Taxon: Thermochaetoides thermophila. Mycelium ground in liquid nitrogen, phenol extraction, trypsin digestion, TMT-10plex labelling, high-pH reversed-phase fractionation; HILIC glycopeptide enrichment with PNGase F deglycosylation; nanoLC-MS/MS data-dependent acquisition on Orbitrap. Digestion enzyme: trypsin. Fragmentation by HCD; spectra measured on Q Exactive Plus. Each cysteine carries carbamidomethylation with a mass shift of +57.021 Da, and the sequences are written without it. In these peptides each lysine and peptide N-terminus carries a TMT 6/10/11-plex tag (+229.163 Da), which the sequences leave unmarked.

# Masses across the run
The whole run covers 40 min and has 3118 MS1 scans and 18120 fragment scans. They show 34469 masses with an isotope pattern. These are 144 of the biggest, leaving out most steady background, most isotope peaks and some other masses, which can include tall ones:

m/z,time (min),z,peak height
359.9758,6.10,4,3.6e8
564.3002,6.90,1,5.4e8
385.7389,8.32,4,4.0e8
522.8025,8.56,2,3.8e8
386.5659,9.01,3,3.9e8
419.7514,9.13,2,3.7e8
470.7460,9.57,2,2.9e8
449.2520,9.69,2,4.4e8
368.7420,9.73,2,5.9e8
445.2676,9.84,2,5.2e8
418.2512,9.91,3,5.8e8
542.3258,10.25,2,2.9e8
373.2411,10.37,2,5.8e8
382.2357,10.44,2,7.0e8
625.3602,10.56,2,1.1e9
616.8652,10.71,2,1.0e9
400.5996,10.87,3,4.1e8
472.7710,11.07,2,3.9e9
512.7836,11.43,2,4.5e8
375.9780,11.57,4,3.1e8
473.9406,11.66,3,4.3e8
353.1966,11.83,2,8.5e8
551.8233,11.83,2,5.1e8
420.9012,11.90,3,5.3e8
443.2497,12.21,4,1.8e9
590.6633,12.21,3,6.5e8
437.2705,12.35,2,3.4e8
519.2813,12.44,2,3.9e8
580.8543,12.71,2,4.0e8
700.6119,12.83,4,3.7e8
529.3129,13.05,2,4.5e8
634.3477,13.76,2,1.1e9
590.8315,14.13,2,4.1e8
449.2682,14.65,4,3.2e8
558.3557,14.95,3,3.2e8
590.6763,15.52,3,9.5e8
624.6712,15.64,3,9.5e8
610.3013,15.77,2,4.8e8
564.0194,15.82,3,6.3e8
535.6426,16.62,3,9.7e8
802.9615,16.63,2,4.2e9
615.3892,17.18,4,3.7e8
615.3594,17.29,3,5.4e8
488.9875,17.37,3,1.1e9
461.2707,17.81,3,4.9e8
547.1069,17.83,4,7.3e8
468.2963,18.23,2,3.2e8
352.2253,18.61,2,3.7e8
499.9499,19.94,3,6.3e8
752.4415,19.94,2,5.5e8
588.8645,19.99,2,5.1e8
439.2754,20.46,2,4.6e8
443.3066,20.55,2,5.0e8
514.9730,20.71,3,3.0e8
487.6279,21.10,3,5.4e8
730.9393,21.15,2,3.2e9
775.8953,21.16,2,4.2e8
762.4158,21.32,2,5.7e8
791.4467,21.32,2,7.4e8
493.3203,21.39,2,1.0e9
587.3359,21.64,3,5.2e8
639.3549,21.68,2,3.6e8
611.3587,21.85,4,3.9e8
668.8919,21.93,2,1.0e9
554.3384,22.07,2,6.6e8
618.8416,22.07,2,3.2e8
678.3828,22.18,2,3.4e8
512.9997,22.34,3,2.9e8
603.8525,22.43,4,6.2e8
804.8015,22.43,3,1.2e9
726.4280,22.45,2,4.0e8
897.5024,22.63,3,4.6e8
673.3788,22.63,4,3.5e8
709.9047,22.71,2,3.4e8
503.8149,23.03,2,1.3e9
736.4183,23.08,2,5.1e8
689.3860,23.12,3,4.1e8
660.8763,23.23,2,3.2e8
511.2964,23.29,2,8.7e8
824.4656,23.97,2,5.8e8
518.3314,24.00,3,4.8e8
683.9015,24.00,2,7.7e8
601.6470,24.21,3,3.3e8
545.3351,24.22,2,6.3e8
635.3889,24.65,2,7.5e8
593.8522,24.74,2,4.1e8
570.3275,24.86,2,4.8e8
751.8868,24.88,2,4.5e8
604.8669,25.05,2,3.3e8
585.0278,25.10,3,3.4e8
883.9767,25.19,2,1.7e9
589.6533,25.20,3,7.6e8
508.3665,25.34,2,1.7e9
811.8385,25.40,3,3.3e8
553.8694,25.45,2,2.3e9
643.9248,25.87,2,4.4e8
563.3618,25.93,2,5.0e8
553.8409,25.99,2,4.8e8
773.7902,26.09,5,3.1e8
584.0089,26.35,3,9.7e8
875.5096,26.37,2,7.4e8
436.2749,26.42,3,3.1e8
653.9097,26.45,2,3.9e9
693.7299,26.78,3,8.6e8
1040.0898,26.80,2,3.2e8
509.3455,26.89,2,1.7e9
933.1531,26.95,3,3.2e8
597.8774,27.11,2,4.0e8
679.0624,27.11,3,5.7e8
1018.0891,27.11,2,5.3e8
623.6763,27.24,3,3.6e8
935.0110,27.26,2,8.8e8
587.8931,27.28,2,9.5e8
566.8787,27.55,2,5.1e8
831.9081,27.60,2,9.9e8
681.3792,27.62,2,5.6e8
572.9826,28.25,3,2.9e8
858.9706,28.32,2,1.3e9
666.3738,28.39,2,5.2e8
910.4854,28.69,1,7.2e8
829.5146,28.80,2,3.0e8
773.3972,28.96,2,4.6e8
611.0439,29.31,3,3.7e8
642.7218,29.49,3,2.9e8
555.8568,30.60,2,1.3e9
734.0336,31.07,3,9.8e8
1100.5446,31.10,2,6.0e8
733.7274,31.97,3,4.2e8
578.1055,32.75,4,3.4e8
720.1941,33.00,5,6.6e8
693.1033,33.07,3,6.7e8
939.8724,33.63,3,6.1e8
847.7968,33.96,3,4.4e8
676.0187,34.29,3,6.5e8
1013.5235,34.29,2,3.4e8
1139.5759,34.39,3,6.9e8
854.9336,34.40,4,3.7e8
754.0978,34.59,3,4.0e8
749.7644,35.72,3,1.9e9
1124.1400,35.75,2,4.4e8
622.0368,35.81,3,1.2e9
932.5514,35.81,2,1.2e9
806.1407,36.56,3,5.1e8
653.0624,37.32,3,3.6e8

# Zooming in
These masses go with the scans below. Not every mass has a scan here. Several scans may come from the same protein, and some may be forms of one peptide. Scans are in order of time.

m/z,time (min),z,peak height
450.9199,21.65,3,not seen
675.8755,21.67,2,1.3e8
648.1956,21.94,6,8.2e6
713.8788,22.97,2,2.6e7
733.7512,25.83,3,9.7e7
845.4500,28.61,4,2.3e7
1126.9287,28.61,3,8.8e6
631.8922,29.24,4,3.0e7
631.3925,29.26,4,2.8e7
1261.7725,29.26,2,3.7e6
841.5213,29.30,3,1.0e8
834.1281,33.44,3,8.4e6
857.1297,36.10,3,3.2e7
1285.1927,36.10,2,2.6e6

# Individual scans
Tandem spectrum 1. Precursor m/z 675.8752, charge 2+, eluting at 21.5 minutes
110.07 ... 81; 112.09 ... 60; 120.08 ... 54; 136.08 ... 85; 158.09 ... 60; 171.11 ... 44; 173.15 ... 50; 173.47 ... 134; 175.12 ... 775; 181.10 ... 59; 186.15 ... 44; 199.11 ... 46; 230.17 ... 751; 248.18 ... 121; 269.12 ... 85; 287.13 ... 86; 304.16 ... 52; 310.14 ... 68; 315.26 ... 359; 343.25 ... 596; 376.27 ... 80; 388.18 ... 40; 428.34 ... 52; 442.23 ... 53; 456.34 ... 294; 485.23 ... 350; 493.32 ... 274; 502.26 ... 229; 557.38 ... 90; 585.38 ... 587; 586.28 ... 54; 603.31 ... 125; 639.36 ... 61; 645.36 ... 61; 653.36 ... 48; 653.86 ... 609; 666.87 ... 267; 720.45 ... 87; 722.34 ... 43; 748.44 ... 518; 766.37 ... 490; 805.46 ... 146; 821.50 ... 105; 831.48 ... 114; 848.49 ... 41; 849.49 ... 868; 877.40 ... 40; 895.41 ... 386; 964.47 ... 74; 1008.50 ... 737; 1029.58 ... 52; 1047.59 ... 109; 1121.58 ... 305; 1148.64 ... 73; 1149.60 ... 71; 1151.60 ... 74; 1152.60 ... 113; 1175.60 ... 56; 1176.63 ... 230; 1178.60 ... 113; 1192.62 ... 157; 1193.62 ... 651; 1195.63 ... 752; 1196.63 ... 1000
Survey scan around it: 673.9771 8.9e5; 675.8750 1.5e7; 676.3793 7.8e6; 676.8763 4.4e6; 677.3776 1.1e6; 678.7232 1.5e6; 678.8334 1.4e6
Candidate peptides:
1. LLEYTPTER [99%]
From: Glycogen synthase kinase 3-like protein (CTHT_0061960, G0SE04, Chaetomium thermophilum)
Fragment matches: 112.09 = immonium R-NH3, 136.08 = immonium Y, 158.09 = y1-NH3, 171.11 = int. TP-CO, 175.12 = y1, 181.10 = int. TP-H2O, 199.11 = int. TP, 230.17 = intact tag, 287.13 = y2-NH3, 304.16 = y2, 315.26 = a1, 343.25 = b1, 388.18 = y3-NH3, 428.34 = a2, 456.34 = b2, 485.23 = y4-NH3, 502.26 = y4, 557.38 = a3, 585.38 = b3, 586.28 = y5-NH3, 603.31 = y5, 666.87 = parent-H2O++, 720.45 = a4, 748.44 = b4, 766.37 = y6, 821.50 = a5, 831.48 = b5-H2O, 849.49 = b5, 877.40 = y7-H2O, 895.41 = y7, 1008.50 = y8, 1029.58 = b7-H2O, 1047.59 = b7, 1148.64 = a8, 1176.63 = b8

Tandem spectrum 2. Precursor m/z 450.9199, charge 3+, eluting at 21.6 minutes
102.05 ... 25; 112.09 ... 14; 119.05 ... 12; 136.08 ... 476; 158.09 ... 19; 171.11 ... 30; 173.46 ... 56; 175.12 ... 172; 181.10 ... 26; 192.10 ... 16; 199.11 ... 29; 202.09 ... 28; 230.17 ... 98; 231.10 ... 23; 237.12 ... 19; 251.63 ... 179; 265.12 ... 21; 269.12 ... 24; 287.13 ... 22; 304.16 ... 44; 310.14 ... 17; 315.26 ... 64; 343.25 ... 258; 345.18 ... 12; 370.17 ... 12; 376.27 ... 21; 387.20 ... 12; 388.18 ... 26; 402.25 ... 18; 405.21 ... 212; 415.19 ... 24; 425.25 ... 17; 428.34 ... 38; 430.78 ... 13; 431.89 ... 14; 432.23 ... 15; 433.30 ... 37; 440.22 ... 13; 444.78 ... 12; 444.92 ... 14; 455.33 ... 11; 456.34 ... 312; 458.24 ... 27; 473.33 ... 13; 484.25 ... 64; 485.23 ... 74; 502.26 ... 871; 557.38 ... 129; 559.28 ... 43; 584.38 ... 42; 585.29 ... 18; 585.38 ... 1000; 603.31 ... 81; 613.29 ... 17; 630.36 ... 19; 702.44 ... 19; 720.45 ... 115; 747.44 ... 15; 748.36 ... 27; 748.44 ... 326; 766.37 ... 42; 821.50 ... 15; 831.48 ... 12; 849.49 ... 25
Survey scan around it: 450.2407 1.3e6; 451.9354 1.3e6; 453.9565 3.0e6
The same neutral mass as scan 1, at another charge and at about the same time. Shared peaks include scan 1's b3, b4, b5, y1, y2, y4, y5 and y6.
Candidate peptides:
1. LLEYTPTER [99%]
From: Glycogen synthase kinase 3-like protein (CTHT_0061960, G0SE04, Chaetomium thermophilum)
Fragment matches: 102.05 = immonium E, 112.09 = immonium R-NH3, 136.08 = immonium Y, 158.09 = y1-NH3, 171.11 = int. TP-CO, 175.12 = y1, 181.10 = int. TP-H2O, 199.11 = int. TP, 230.17 = intact tag, 231.10 = int. TE, 237.12 = int. YT-CO, 251.63 = y4++, 265.12 = int. YT, 287.13 = y2-NH3, 304.16 = y2, 315.26 = a1, 343.25 = b1, 387.20 = y3-H2O, 388.18 = y3-NH3, 405.21 = y3, 428.34 = a2, 444.92 = parent-H2O+++, 456.34 = b2, 484.25 = y4-H2O, 485.23 = y4-NH3, 502.26 = y4, 557.38 = a3, 585.29 = y5-H2O, 585.38 = b3, 603.31 = y5, 720.45 = a4, 748.36 = y6-H2O, 748.44 = b4, 766.37 = y6, 821.50 = a5, 831.48 = b5-H2O, 849.49 = b5

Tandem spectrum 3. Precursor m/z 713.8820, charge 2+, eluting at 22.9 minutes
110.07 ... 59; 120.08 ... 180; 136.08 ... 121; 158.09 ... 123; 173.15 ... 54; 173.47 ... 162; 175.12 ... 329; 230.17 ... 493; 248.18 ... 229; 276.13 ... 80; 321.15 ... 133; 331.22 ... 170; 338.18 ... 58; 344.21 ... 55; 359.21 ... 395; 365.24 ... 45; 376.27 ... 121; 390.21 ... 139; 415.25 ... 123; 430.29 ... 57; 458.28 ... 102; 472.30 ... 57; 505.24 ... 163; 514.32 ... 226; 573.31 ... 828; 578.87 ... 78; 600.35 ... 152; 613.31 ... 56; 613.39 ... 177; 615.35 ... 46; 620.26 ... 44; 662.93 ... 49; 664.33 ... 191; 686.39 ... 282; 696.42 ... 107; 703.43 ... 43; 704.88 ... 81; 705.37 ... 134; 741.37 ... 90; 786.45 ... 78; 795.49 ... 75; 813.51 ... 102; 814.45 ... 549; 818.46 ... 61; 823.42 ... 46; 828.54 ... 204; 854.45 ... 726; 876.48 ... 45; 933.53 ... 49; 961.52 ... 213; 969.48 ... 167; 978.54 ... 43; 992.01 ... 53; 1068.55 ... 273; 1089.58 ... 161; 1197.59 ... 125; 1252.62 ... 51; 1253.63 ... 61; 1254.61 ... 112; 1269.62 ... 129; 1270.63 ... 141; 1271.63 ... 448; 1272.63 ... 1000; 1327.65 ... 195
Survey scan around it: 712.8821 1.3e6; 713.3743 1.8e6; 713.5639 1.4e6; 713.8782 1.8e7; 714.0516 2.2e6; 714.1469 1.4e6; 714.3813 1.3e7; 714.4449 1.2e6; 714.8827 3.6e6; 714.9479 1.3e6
Candidate peptides:
1. EVDLQFQYR [99%]
From: L-arabinitol 4-dehydrogenase (CTHT_0058340, G0SCT3, Chaetomium thermophilum)
Fragment matches: 120.08 = immonium F, 136.08 = immonium Y, 158.09 = y1-NH3, 175.12 = y1, 230.17 = intact tag, 276.13 = int. QF, 321.15 = y2-NH3, 331.22 = a1, 338.18 = y2, 359.21 = b1, 430.29 = a2, 458.28 = b2, 573.31 = b3, 613.31 = y4, 686.39 = b4, 704.88 = parent-H2O++, 705.37 = parent-NH3++, 741.37 = y5, 786.45 = a5, 814.45 = b5, 854.45 = y6, 933.53 = a6, 961.52 = b6, 969.48 = y7, 1068.55 = y8, 1089.58 = b7

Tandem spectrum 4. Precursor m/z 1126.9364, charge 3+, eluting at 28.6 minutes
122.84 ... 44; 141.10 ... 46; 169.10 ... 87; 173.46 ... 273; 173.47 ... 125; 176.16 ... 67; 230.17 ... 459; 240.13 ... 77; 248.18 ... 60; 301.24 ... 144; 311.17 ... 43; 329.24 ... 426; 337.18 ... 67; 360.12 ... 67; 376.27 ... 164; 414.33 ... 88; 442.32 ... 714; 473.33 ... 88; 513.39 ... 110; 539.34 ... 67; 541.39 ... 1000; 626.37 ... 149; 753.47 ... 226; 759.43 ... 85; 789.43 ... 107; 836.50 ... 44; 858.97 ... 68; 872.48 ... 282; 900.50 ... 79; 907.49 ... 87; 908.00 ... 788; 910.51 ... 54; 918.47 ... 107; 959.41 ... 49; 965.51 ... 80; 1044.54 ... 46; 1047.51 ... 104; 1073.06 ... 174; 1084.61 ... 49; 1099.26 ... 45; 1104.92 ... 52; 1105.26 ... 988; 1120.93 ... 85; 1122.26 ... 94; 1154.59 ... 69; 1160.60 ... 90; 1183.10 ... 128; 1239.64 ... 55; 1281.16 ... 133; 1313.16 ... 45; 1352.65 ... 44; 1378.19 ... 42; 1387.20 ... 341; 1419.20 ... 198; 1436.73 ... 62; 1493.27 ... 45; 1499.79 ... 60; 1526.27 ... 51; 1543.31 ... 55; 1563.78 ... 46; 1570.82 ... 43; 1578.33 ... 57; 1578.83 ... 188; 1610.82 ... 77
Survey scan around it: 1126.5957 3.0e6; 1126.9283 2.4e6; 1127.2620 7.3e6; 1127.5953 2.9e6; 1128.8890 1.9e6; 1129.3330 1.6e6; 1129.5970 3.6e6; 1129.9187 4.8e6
Candidate peptides:
1. VIVPDM[Oxidation]LGYGGTDAPEKLEEYSYK via the M+1 peak [90%]
From: AB hydrolase-1 domain-containing protein (CTHT_0024670, G0S5L4, Chaetomium thermophilum)
Fragment matches: 141.10 = int. AP-CO, 169.10 = int. AP, 230.17 = intact tag, 301.24 = a1, 329.24 = b1, 360.12 = int. PDM[Oxidation], 376.27 = y1, 414.33 = a2, 442.32 = b2, 513.39 = a3, 539.34 = y2, 541.39 = b3, 626.37 = y3, 753.47 = b5, 759.43 = y8++, 789.43 = y4, 836.50 = b6-CH4SO, 872.48 = y10++, 900.50 = b6, 908.00 = y11++, 918.47 = y5, 965.51 = y12++, 1044.54 = y14++, 1047.51 = y6, 1073.06 = y15++, 1105.26 = parent-CH4SO+++, 1120.93 = parent-NH3+++, 1154.59 = y16++, 1160.60 = y7, 1183.10 = y17++, 1239.64 = y18++, 1281.16 = y19-CH4SO++, 1313.16 = y19++, 1387.20 = y21-CH4SO++, 1419.20 = y21++, 1499.79 = b13-CH4SO, 1563.78 = b13, 1570.82 = b14-CH4SO

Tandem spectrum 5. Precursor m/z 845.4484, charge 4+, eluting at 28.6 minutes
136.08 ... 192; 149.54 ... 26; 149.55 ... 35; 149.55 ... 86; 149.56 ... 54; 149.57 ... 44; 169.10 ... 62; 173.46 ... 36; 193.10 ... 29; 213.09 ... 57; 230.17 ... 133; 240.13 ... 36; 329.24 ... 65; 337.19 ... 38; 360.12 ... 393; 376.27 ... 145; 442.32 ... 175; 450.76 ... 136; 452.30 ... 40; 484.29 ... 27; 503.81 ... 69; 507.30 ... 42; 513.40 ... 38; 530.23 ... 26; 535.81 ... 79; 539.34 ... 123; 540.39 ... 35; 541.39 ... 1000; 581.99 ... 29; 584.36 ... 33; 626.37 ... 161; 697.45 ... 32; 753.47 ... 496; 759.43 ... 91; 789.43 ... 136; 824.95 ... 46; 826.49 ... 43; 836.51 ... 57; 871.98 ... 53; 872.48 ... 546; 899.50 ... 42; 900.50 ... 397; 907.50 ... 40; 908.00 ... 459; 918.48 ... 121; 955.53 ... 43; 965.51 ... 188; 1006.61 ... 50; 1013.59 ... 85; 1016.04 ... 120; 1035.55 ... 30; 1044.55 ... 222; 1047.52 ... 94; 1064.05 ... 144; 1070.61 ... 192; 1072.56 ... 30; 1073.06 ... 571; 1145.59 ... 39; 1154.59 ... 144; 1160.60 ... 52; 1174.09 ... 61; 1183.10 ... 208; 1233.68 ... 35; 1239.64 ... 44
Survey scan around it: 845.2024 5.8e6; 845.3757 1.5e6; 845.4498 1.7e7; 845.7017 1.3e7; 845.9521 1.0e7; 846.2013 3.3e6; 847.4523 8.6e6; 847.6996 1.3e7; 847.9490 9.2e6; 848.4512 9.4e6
Candidate peptides:
1. VIVPDM[Oxidation]LGYGGTDAPEKLEEYSYK via the M+1 peak [99%]
From: AB hydrolase-1 domain-containing protein (CTHT_0024670, G0S5L4, Chaetomium thermophilum)
Fragment matches: 136.08 = immonium Y, 169.10 = int. AP, 213.09 = int. PD, 230.17 = intact tag, 329.24 = b1, 360.12 = int. PDM[Oxidation], 376.27 = y1, 442.32 = b2, 513.40 = a3, 530.23 = int. PDM[Oxidation]LG, 539.34 = y2, 541.39 = b3, 581.99 = y10+++, 584.36 = int. PEK, 626.37 = y3, 697.45 = int. PEKL, 753.47 = b5, 759.43 = y8++, 789.43 = y4, 826.49 = int. PEKLE, 836.51 = b6-CH4SO, 872.48 = y10++, 900.50 = b6, 908.00 = y11++, 918.48 = y5, 955.53 = int. PEKLEE, 965.51 = y12++, 1006.61 = b8-CH4SO, 1013.59 = b7, 1016.04 = y13++, 1035.55 = y14-H2O++, 1044.55 = y14++, 1047.52 = y6, 1064.05 = y15-H2O++, 1070.61 = b8, 1073.06 = y15++, 1145.59 = y16-H2O++, 1154.59 = y16++, 1160.60 = y7, 1174.09 = y17-H2O++, 1183.10 = y17++, 1233.68 = b9, 1239.64 = y18++

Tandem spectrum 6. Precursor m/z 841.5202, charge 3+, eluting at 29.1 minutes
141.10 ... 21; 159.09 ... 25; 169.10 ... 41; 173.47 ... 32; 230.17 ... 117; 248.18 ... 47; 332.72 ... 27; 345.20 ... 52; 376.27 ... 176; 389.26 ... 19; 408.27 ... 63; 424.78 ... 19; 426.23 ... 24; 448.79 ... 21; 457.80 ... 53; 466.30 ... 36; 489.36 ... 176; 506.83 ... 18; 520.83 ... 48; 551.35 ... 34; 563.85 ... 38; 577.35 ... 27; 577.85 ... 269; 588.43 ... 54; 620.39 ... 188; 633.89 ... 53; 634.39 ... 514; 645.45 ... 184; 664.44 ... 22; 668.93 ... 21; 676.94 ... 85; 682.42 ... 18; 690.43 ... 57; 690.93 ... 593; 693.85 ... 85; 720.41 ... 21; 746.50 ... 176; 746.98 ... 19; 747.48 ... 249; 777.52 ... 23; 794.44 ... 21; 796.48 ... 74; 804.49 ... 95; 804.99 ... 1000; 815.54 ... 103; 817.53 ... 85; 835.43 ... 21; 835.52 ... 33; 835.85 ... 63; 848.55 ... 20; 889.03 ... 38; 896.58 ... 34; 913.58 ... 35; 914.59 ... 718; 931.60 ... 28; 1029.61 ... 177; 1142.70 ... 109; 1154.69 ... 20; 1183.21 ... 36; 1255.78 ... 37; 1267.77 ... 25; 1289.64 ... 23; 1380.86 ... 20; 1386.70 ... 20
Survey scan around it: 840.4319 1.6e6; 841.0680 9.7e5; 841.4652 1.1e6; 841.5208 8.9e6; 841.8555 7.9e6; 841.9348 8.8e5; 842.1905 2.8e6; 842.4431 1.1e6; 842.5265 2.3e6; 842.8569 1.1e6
Candidate peptides:
1. DIKPQNLLLDPATGVLK [99%]
From: Glycogen synthase kinase 3-like protein (CTHT_0061960, G0SE04, Chaetomium thermophilum)
Fragment matches: 141.10 = int. PA-CO, 169.10 = int. PA, 230.17 = intact tag, 345.20 = b1, 376.27 = y1, 408.27 = b3++, 426.23 = int. PATGV, 448.79 = y7-H2O++, 457.80 = y7++, 489.36 = y2, 520.83 = b5++, 577.85 = b6++, 588.43 = y3, 634.39 = b7++, 645.45 = y4, 682.42 = b8-NH3++, 690.93 = b8++, 746.50 = y5, 747.48 = b9++, 796.48 = b10-NH3++, 804.99 = b10++, 815.54 = b3, 817.53 = y6, 835.52 = parent-H2O+++, 835.85 = parent-NH3+++, 889.03 = b12++, 896.58 = y7-H2O, 914.59 = y7, 1029.61 = y8, 1142.70 = y9, 1154.69 = b6, 1255.78 = y10, 1267.77 = b7, 1380.86 = b8

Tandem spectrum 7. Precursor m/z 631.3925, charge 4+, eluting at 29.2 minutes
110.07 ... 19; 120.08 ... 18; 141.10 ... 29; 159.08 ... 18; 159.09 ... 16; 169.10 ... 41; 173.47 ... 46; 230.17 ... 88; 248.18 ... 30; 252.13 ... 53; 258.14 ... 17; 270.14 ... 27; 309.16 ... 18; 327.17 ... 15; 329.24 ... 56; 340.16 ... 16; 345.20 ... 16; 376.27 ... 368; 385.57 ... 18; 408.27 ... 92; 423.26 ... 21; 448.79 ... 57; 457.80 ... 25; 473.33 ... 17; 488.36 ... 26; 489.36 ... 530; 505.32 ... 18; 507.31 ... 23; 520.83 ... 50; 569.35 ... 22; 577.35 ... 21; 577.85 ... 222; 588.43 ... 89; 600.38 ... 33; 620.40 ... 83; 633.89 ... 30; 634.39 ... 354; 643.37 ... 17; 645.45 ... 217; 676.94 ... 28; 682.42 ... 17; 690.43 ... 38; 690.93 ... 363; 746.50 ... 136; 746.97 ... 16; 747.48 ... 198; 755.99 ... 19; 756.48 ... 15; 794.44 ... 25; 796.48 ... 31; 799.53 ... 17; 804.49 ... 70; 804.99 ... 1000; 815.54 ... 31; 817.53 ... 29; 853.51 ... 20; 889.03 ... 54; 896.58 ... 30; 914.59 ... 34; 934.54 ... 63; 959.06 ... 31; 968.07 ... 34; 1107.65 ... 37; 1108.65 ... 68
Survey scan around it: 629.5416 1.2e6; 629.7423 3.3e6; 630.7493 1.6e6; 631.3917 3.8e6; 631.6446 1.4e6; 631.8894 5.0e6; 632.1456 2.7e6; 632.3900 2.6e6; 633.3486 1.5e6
The same neutral mass as scan 6, in a different charge state and at about the same time. Shared peaks include that scan's y1, y2, y3, y4, y5, y6, y7 and y7++.
Candidate peptides:
1. DIKPQNLLLDPATGVLK [99%]
From: Glycogen synthase kinase 3-like protein (CTHT_0061960, G0SE04, Chaetomium thermophilum)
Fragment matches: 141.10 = int. PA-CO, 159.08 = int. TG, 169.10 = int. PA, 230.17 = intact tag, 252.13 = int. PAT-H2O, 258.14 = int. TGV, 270.14 = int. PAT, 327.17 = int. PATG, 340.16 = int. PQN, 345.20 = b1, 376.27 = y1, 408.27 = b3++, 448.79 = y7-H2O++, 457.80 = y7++, 489.36 = y2, 520.83 = b5++, 577.85 = b6++, 588.43 = y3, 634.39 = b7++, 645.45 = y4, 682.42 = b8-NH3++, 690.93 = b8++, 746.50 = y5, 747.48 = b9++, 796.48 = b10-NH3++, 799.53 = y6-H2O, 804.99 = b10++, 815.54 = b3, 817.53 = y6, 853.51 = b11++, 889.03 = b12++, 896.58 = y7-H2O, 914.59 = y7, 959.06 = b14-H2O++, 968.07 = b14++

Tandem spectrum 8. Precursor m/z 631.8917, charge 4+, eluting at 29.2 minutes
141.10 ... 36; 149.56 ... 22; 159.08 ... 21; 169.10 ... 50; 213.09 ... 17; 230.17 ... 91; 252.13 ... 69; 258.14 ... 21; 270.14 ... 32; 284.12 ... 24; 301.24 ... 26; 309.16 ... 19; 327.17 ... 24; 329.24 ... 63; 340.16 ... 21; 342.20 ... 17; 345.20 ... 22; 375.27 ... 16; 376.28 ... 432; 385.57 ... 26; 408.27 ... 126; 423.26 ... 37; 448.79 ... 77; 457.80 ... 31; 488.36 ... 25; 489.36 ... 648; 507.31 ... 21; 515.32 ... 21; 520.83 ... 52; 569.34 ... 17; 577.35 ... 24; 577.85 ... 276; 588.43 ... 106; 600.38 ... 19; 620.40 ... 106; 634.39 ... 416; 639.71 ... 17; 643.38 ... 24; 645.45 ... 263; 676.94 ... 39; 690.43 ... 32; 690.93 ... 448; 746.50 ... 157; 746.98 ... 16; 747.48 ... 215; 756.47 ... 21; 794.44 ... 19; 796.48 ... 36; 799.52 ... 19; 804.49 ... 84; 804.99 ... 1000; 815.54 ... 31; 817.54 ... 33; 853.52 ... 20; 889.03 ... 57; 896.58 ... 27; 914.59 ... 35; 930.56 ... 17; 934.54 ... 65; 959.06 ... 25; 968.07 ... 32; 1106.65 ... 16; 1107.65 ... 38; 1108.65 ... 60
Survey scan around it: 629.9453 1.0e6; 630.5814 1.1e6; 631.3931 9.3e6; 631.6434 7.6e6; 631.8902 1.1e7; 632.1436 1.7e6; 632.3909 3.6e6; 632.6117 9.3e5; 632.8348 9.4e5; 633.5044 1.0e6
Candidate peptides:
1. DIKPQNLLLDPATGVLK via the M+2 peak [99%]
From: Glycogen synthase kinase 3-like protein (CTHT_0061960, G0SE04, Chaetomium thermophilum)
Fragment matches: 141.10 = int. PA-CO, 159.08 = int. TG, 169.10 = int. PA, 213.09 = int. DP, 230.17 = intact tag, 252.13 = int. PAT-H2O, 258.14 = int. TGV, 270.14 = int. PAT, 284.12 = int. DPA, 327.17 = int. PATG, 340.16 = int. PQN, 342.20 = int. LLD, 345.20 = b1, 376.28 = y1, 408.27 = b3++, 448.79 = y7-H2O++, 457.80 = y7++, 489.36 = y2, 520.83 = b5++, 577.85 = b6++, 588.43 = y3, 634.39 = b7++, 645.45 = y4, 690.93 = b8++, 746.50 = y5, 747.48 = b9++, 796.48 = b10-NH3++, 799.52 = y6-H2O, 804.99 = b10++, 815.54 = b3, 817.54 = y6, 853.52 = b11++, 889.03 = b12++, 896.58 = y7-H2O, 914.59 = y7, 930.56 = b13-H2O++, 959.06 = b14-H2O++, 968.07 = b14++

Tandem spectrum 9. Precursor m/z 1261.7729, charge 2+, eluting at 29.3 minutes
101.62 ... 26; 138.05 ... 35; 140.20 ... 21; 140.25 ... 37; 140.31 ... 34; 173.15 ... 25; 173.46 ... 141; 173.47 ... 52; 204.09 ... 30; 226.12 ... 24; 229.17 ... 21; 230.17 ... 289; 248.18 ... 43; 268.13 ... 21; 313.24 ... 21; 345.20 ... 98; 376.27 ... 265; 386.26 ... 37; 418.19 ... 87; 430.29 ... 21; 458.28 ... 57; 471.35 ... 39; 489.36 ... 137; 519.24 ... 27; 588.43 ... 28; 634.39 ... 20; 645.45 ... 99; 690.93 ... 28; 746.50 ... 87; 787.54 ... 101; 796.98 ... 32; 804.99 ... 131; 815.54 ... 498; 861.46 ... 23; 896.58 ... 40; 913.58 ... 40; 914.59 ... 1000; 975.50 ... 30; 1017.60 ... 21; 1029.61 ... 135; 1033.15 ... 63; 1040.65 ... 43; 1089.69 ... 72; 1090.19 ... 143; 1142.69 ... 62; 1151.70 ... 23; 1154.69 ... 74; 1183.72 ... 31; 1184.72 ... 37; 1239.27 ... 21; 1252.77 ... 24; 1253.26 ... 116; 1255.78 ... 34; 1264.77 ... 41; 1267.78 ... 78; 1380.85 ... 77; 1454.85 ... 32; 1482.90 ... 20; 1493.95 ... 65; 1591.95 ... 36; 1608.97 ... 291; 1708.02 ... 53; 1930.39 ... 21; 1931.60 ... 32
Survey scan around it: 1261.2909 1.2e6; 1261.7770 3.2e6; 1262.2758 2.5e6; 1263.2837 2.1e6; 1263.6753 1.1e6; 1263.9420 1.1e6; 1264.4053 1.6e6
Same neutral mass as scan 6, in a different charge state and at about the same time. The peaks in common include scan 6's y2, y3, y4, y5, y7, y8, y9 and y10.
Candidate peptides:
1. DIKPQNLLLDPATGVLK [99%]
From: Glycogen synthase kinase 3-like protein (CTHT_0061960, G0SE04, Chaetomium thermophilum)
Fragment matches: 226.12 = int. PQ, 230.17 = intact tag, 345.20 = b1, 376.27 = y1, 430.29 = a2, 458.28 = b2, 471.35 = y2-H2O, 489.36 = y2, 588.43 = y3, 645.45 = y4, 690.93 = b8++, 746.50 = y5, 787.54 = a3, 796.98 = y13-H2O++, 804.99 = b10++, 815.54 = b3, 896.58 = y7-H2O, 914.59 = y7, 1017.60 = b15++, 1029.61 = y8, 1033.15 = y15++, 1040.65 = b5, 1089.69 = y16++, 1090.19 = y16++ iso1, 1142.69 = y9, 1154.69 = b6, 1252.77 = parent-H2O++, 1253.26 = parent-NH3++, 1255.78 = y10, 1267.78 = b7, 1380.85 = b8, 1482.90 = y12, 1493.95 = b9, 1591.95 = b10-NH3, 1608.97 = b10, 1708.02 = y14

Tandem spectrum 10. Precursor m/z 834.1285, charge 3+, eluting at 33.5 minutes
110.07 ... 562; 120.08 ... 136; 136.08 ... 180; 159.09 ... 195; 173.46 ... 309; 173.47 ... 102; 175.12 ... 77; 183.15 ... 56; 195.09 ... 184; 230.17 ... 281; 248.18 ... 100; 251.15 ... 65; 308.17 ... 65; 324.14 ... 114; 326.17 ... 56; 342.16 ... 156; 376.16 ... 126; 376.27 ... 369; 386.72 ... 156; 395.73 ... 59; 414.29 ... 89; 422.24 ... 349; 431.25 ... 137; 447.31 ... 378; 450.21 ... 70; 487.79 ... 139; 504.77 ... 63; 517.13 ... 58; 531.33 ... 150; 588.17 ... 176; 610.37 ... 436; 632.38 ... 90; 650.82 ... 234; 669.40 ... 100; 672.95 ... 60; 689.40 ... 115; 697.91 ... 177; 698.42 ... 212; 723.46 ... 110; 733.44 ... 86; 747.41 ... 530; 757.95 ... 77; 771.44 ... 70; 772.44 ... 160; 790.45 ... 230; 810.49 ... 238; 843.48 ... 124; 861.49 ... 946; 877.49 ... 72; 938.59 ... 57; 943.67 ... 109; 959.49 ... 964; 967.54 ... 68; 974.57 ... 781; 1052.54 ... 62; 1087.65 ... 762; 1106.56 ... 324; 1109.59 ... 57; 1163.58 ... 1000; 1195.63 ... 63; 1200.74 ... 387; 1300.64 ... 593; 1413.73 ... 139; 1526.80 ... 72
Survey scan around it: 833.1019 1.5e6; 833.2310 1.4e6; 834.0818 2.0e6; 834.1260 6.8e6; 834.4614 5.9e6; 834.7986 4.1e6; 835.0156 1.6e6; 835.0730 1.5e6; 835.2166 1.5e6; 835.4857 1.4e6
Candidate peptides:
1. TTVTGTALLIHGFPDLALGW[Dioxidation]R [90%]
From: AB hydrolase-1 domain-containing protein (CTHT_0024670, G0S5L4, Chaetomium thermophilum)
Fragment matches: 110.07 = immonium H, 120.08 = immonium F, 159.09 = immonium W, 175.12 = y1, 195.09 = int. HG, 230.17 = intact tag, 251.15 = int. IH, 308.17 = int. IHG, 326.17 = int. PDL, 342.16 = int. HGF, 376.16 = y2-NH3, 450.21 = y3, 531.33 = b3, 632.38 = b4, 650.82 = y11++, 669.40 = b11++, 689.40 = b5, 697.91 = b12++, 698.42 = b12++ iso1, 747.41 = y6, 771.44 = b13++, 772.44 = b6-H2O, 790.45 = b6, 843.48 = b7-H2O, 861.49 = b7, 877.49 = b15++, 959.49 = y8, 974.57 = b8, 1087.65 = b9, 1106.56 = y9, 1163.58 = y10, 1200.74 = b10, 1300.64 = y11, 1413.73 = y12, 1526.80 = y13

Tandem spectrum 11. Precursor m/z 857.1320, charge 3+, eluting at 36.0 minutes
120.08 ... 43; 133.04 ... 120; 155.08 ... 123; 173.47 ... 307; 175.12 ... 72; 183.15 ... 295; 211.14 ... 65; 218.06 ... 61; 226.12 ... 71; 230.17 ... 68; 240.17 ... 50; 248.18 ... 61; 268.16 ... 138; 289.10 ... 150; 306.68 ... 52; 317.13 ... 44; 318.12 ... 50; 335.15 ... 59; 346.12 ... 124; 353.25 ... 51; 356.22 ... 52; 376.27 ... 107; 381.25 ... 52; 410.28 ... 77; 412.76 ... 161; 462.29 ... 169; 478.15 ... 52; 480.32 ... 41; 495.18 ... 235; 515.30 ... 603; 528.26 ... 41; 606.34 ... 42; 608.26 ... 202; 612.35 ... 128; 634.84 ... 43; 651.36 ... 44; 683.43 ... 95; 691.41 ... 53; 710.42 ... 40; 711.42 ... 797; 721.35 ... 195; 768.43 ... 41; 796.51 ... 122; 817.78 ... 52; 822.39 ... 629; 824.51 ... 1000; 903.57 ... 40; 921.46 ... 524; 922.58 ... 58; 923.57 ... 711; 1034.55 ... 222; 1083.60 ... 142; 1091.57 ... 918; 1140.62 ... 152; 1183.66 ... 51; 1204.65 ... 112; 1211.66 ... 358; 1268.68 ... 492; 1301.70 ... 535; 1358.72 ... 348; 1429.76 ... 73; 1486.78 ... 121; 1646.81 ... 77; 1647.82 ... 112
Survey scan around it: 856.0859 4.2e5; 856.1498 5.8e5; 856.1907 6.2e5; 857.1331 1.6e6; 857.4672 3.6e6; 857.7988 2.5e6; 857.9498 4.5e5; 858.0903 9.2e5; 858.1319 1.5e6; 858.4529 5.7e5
Candidate peptides:
1. LGDPVLVCGAGPIGLVTLLCCR [99%]
From: L-arabinitol 4-dehydrogenase (CTHT_0058340, G0SCT3, Chaetomium thermophilum)
Fragment matches: 133.04 = immonium C(cam), 155.08 = int. GP, 175.12 = y1, 183.15 = int. PI-CO, 211.14 = int. PI, 218.06 = int. CG, 226.12 = int. AGP, 230.17 = intact tag, 268.16 = int. GPI, 289.10 = int. CGA, 317.13 = int. VCG, 318.12 = y2-NH3, 335.15 = y2, 346.12 = int. CGAG, 381.25 = int. PIGL, 478.15 = y3-NH3, 480.32 = int. PIGLV, 495.18 = y3, 515.30 = b3, 608.26 = y4, 612.35 = b4, 651.36 = y11++, 683.43 = a5, 711.42 = b5, 721.35 = y5, 796.51 = a6, 822.39 = y6, 824.51 = b6, 921.46 = y7, 923.57 = b7, 1034.55 = y8, 1083.60 = b8, 1091.57 = y9, 1140.62 = b9, 1183.66 = a10, 1204.65 = y10, 1211.66 = b10, 1268.68 = b11, 1301.70 = y11, 1358.72 = y12, 1429.76 = y13, 1486.78 = y14, 1646.81 = y15, 1647.82 = y15 iso1

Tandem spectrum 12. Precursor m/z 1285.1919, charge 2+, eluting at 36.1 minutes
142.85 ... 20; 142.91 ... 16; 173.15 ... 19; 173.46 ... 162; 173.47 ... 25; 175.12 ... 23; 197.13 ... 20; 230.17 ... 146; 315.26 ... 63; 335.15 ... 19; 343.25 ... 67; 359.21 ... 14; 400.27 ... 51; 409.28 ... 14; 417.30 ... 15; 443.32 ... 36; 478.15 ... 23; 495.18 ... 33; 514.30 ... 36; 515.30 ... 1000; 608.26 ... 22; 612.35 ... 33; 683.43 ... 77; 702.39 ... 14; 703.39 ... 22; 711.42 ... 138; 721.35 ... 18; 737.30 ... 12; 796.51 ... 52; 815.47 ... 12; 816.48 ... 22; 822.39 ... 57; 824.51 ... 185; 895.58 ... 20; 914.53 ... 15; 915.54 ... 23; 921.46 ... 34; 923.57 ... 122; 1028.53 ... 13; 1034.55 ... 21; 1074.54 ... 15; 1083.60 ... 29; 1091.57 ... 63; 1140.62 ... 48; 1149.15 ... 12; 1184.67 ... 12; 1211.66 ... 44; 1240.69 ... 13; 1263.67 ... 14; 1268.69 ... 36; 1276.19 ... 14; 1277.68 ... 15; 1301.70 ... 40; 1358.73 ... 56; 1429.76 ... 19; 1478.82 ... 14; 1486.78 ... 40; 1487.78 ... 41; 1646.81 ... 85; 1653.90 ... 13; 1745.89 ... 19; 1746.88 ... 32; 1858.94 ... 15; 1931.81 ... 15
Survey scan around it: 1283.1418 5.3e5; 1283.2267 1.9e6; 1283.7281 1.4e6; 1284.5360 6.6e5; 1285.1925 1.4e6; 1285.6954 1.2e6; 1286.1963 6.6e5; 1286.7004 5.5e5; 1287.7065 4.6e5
The same neutral mass as scan 11, at another charge and at about the same time. Shared peaks include scan 11's y7, y8, y9, y11, y12, y13, y14 and y15.
Candidate peptides:
1. LGDPVLVCGAGPIGLVTLLCCR [99%]
From: L-arabinitol 4-dehydrogenase (CTHT_0058340, G0SCT3, Chaetomium thermophilum)
Fragment matches: 175.12 = y1, 197.13 = int. PV, 230.17 = intact tag, 315.26 = a1, 335.15 = y2, 343.25 = b1, 400.27 = b2, 409.28 = int. PVLV, 478.15 = y3-NH3, 495.18 = y3, 515.30 = b3, 608.26 = y4, 612.35 = b4, 683.43 = a5, 711.42 = b5, 721.35 = y5, 796.51 = a6, 822.39 = y6, 824.51 = b6, 895.58 = a7, 921.46 = y7, 923.57 = b7, 1034.55 = y8, 1074.54 = y9-NH3, 1083.60 = b8, 1091.57 = y9, 1140.62 = b9, 1211.66 = b10, 1240.69 = a11, 1268.69 = b11, 1276.19 = parent-H2O++, 1301.70 = y11, 1358.73 = y12, 1429.76 = y13, 1478.82 = b13, 1486.78 = y14, 1487.78 = y14 iso1, 1646.81 = y15, 1745.89 = y16, 1746.88 = y16 iso1

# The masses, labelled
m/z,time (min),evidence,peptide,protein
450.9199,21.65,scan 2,LLEYTPTER,Glycogen synthase kinase 3-like protein (G0SE04)
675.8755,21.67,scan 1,LLEYTPTER,Glycogen synthase kinase 3-like protein (G0SE04)
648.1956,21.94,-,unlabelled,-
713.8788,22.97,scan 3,EVDLQFQYR,L-arabinitol 4-dehydrogenase (G0SCT3)
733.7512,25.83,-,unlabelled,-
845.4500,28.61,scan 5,VIVPDM[Oxidation]LGYGGTDAPEKLEEYSYK via the M+1 peak,AB hydrolase-1 domain-containing protein (G0S5L4)
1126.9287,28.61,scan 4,VIVPDM[Oxidation]LGYGGTDAPEKLEEYSYK via the M+1 peak,AB hydrolase-1 domain-containing protein (G0S5L4)
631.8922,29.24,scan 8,DIKPQNLLLDPATGVLK via the M+2 peak,Glycogen synthase kinase 3-like protein (G0SE04)
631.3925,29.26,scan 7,DIKPQNLLLDPATGVLK,Glycogen synthase kinase 3-like protein (G0SE04)
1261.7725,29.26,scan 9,DIKPQNLLLDPATGVLK,Glycogen synthase kinase 3-like protein (G0SE04)
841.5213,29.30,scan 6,DIKPQNLLLDPATGVLK,Glycogen synthase kinase 3-like protein (G0SE04)
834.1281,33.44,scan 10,TTVTGTALLIHGFPDLALGW[Dioxidation]R,AB hydrolase-1 domain-containing protein (G0S5L4)
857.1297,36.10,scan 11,LGDPVLVCGAGPIGLVTLLCCR,L-arabinitol 4-dehydrogenase (G0SCT3)
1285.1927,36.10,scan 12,LGDPVLVCGAGPIGLVTLLCCR,L-arabinitol 4-dehydrogenase (G0SCT3)

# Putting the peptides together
- Scans 1, 2, 6, 7, 8 and 9: 2 peptides of Glycogen synthase kinase 3-like protein (CTHT_0061960, G0SE04, Chaetomium thermophilum). These scans cover residues 160-176 and 298-306 of its 394 residues.
- Scans 3, 11 and 12: 2 peptides of L-arabinitol 4-dehydrogenase (CTHT_0058340, G0SCT3, Chaetomium thermophilum). These scans cover residues 195-216 and 318-326 of its 381 residues.
- Scans 4, 5 and 10: 2 peptides of AB hydrolase-1 domain-containing protein (CTHT_0024670, G0S5L4, Chaetomium thermophilum). These scans cover residues 105-125 and 135-158 of its 428 residues.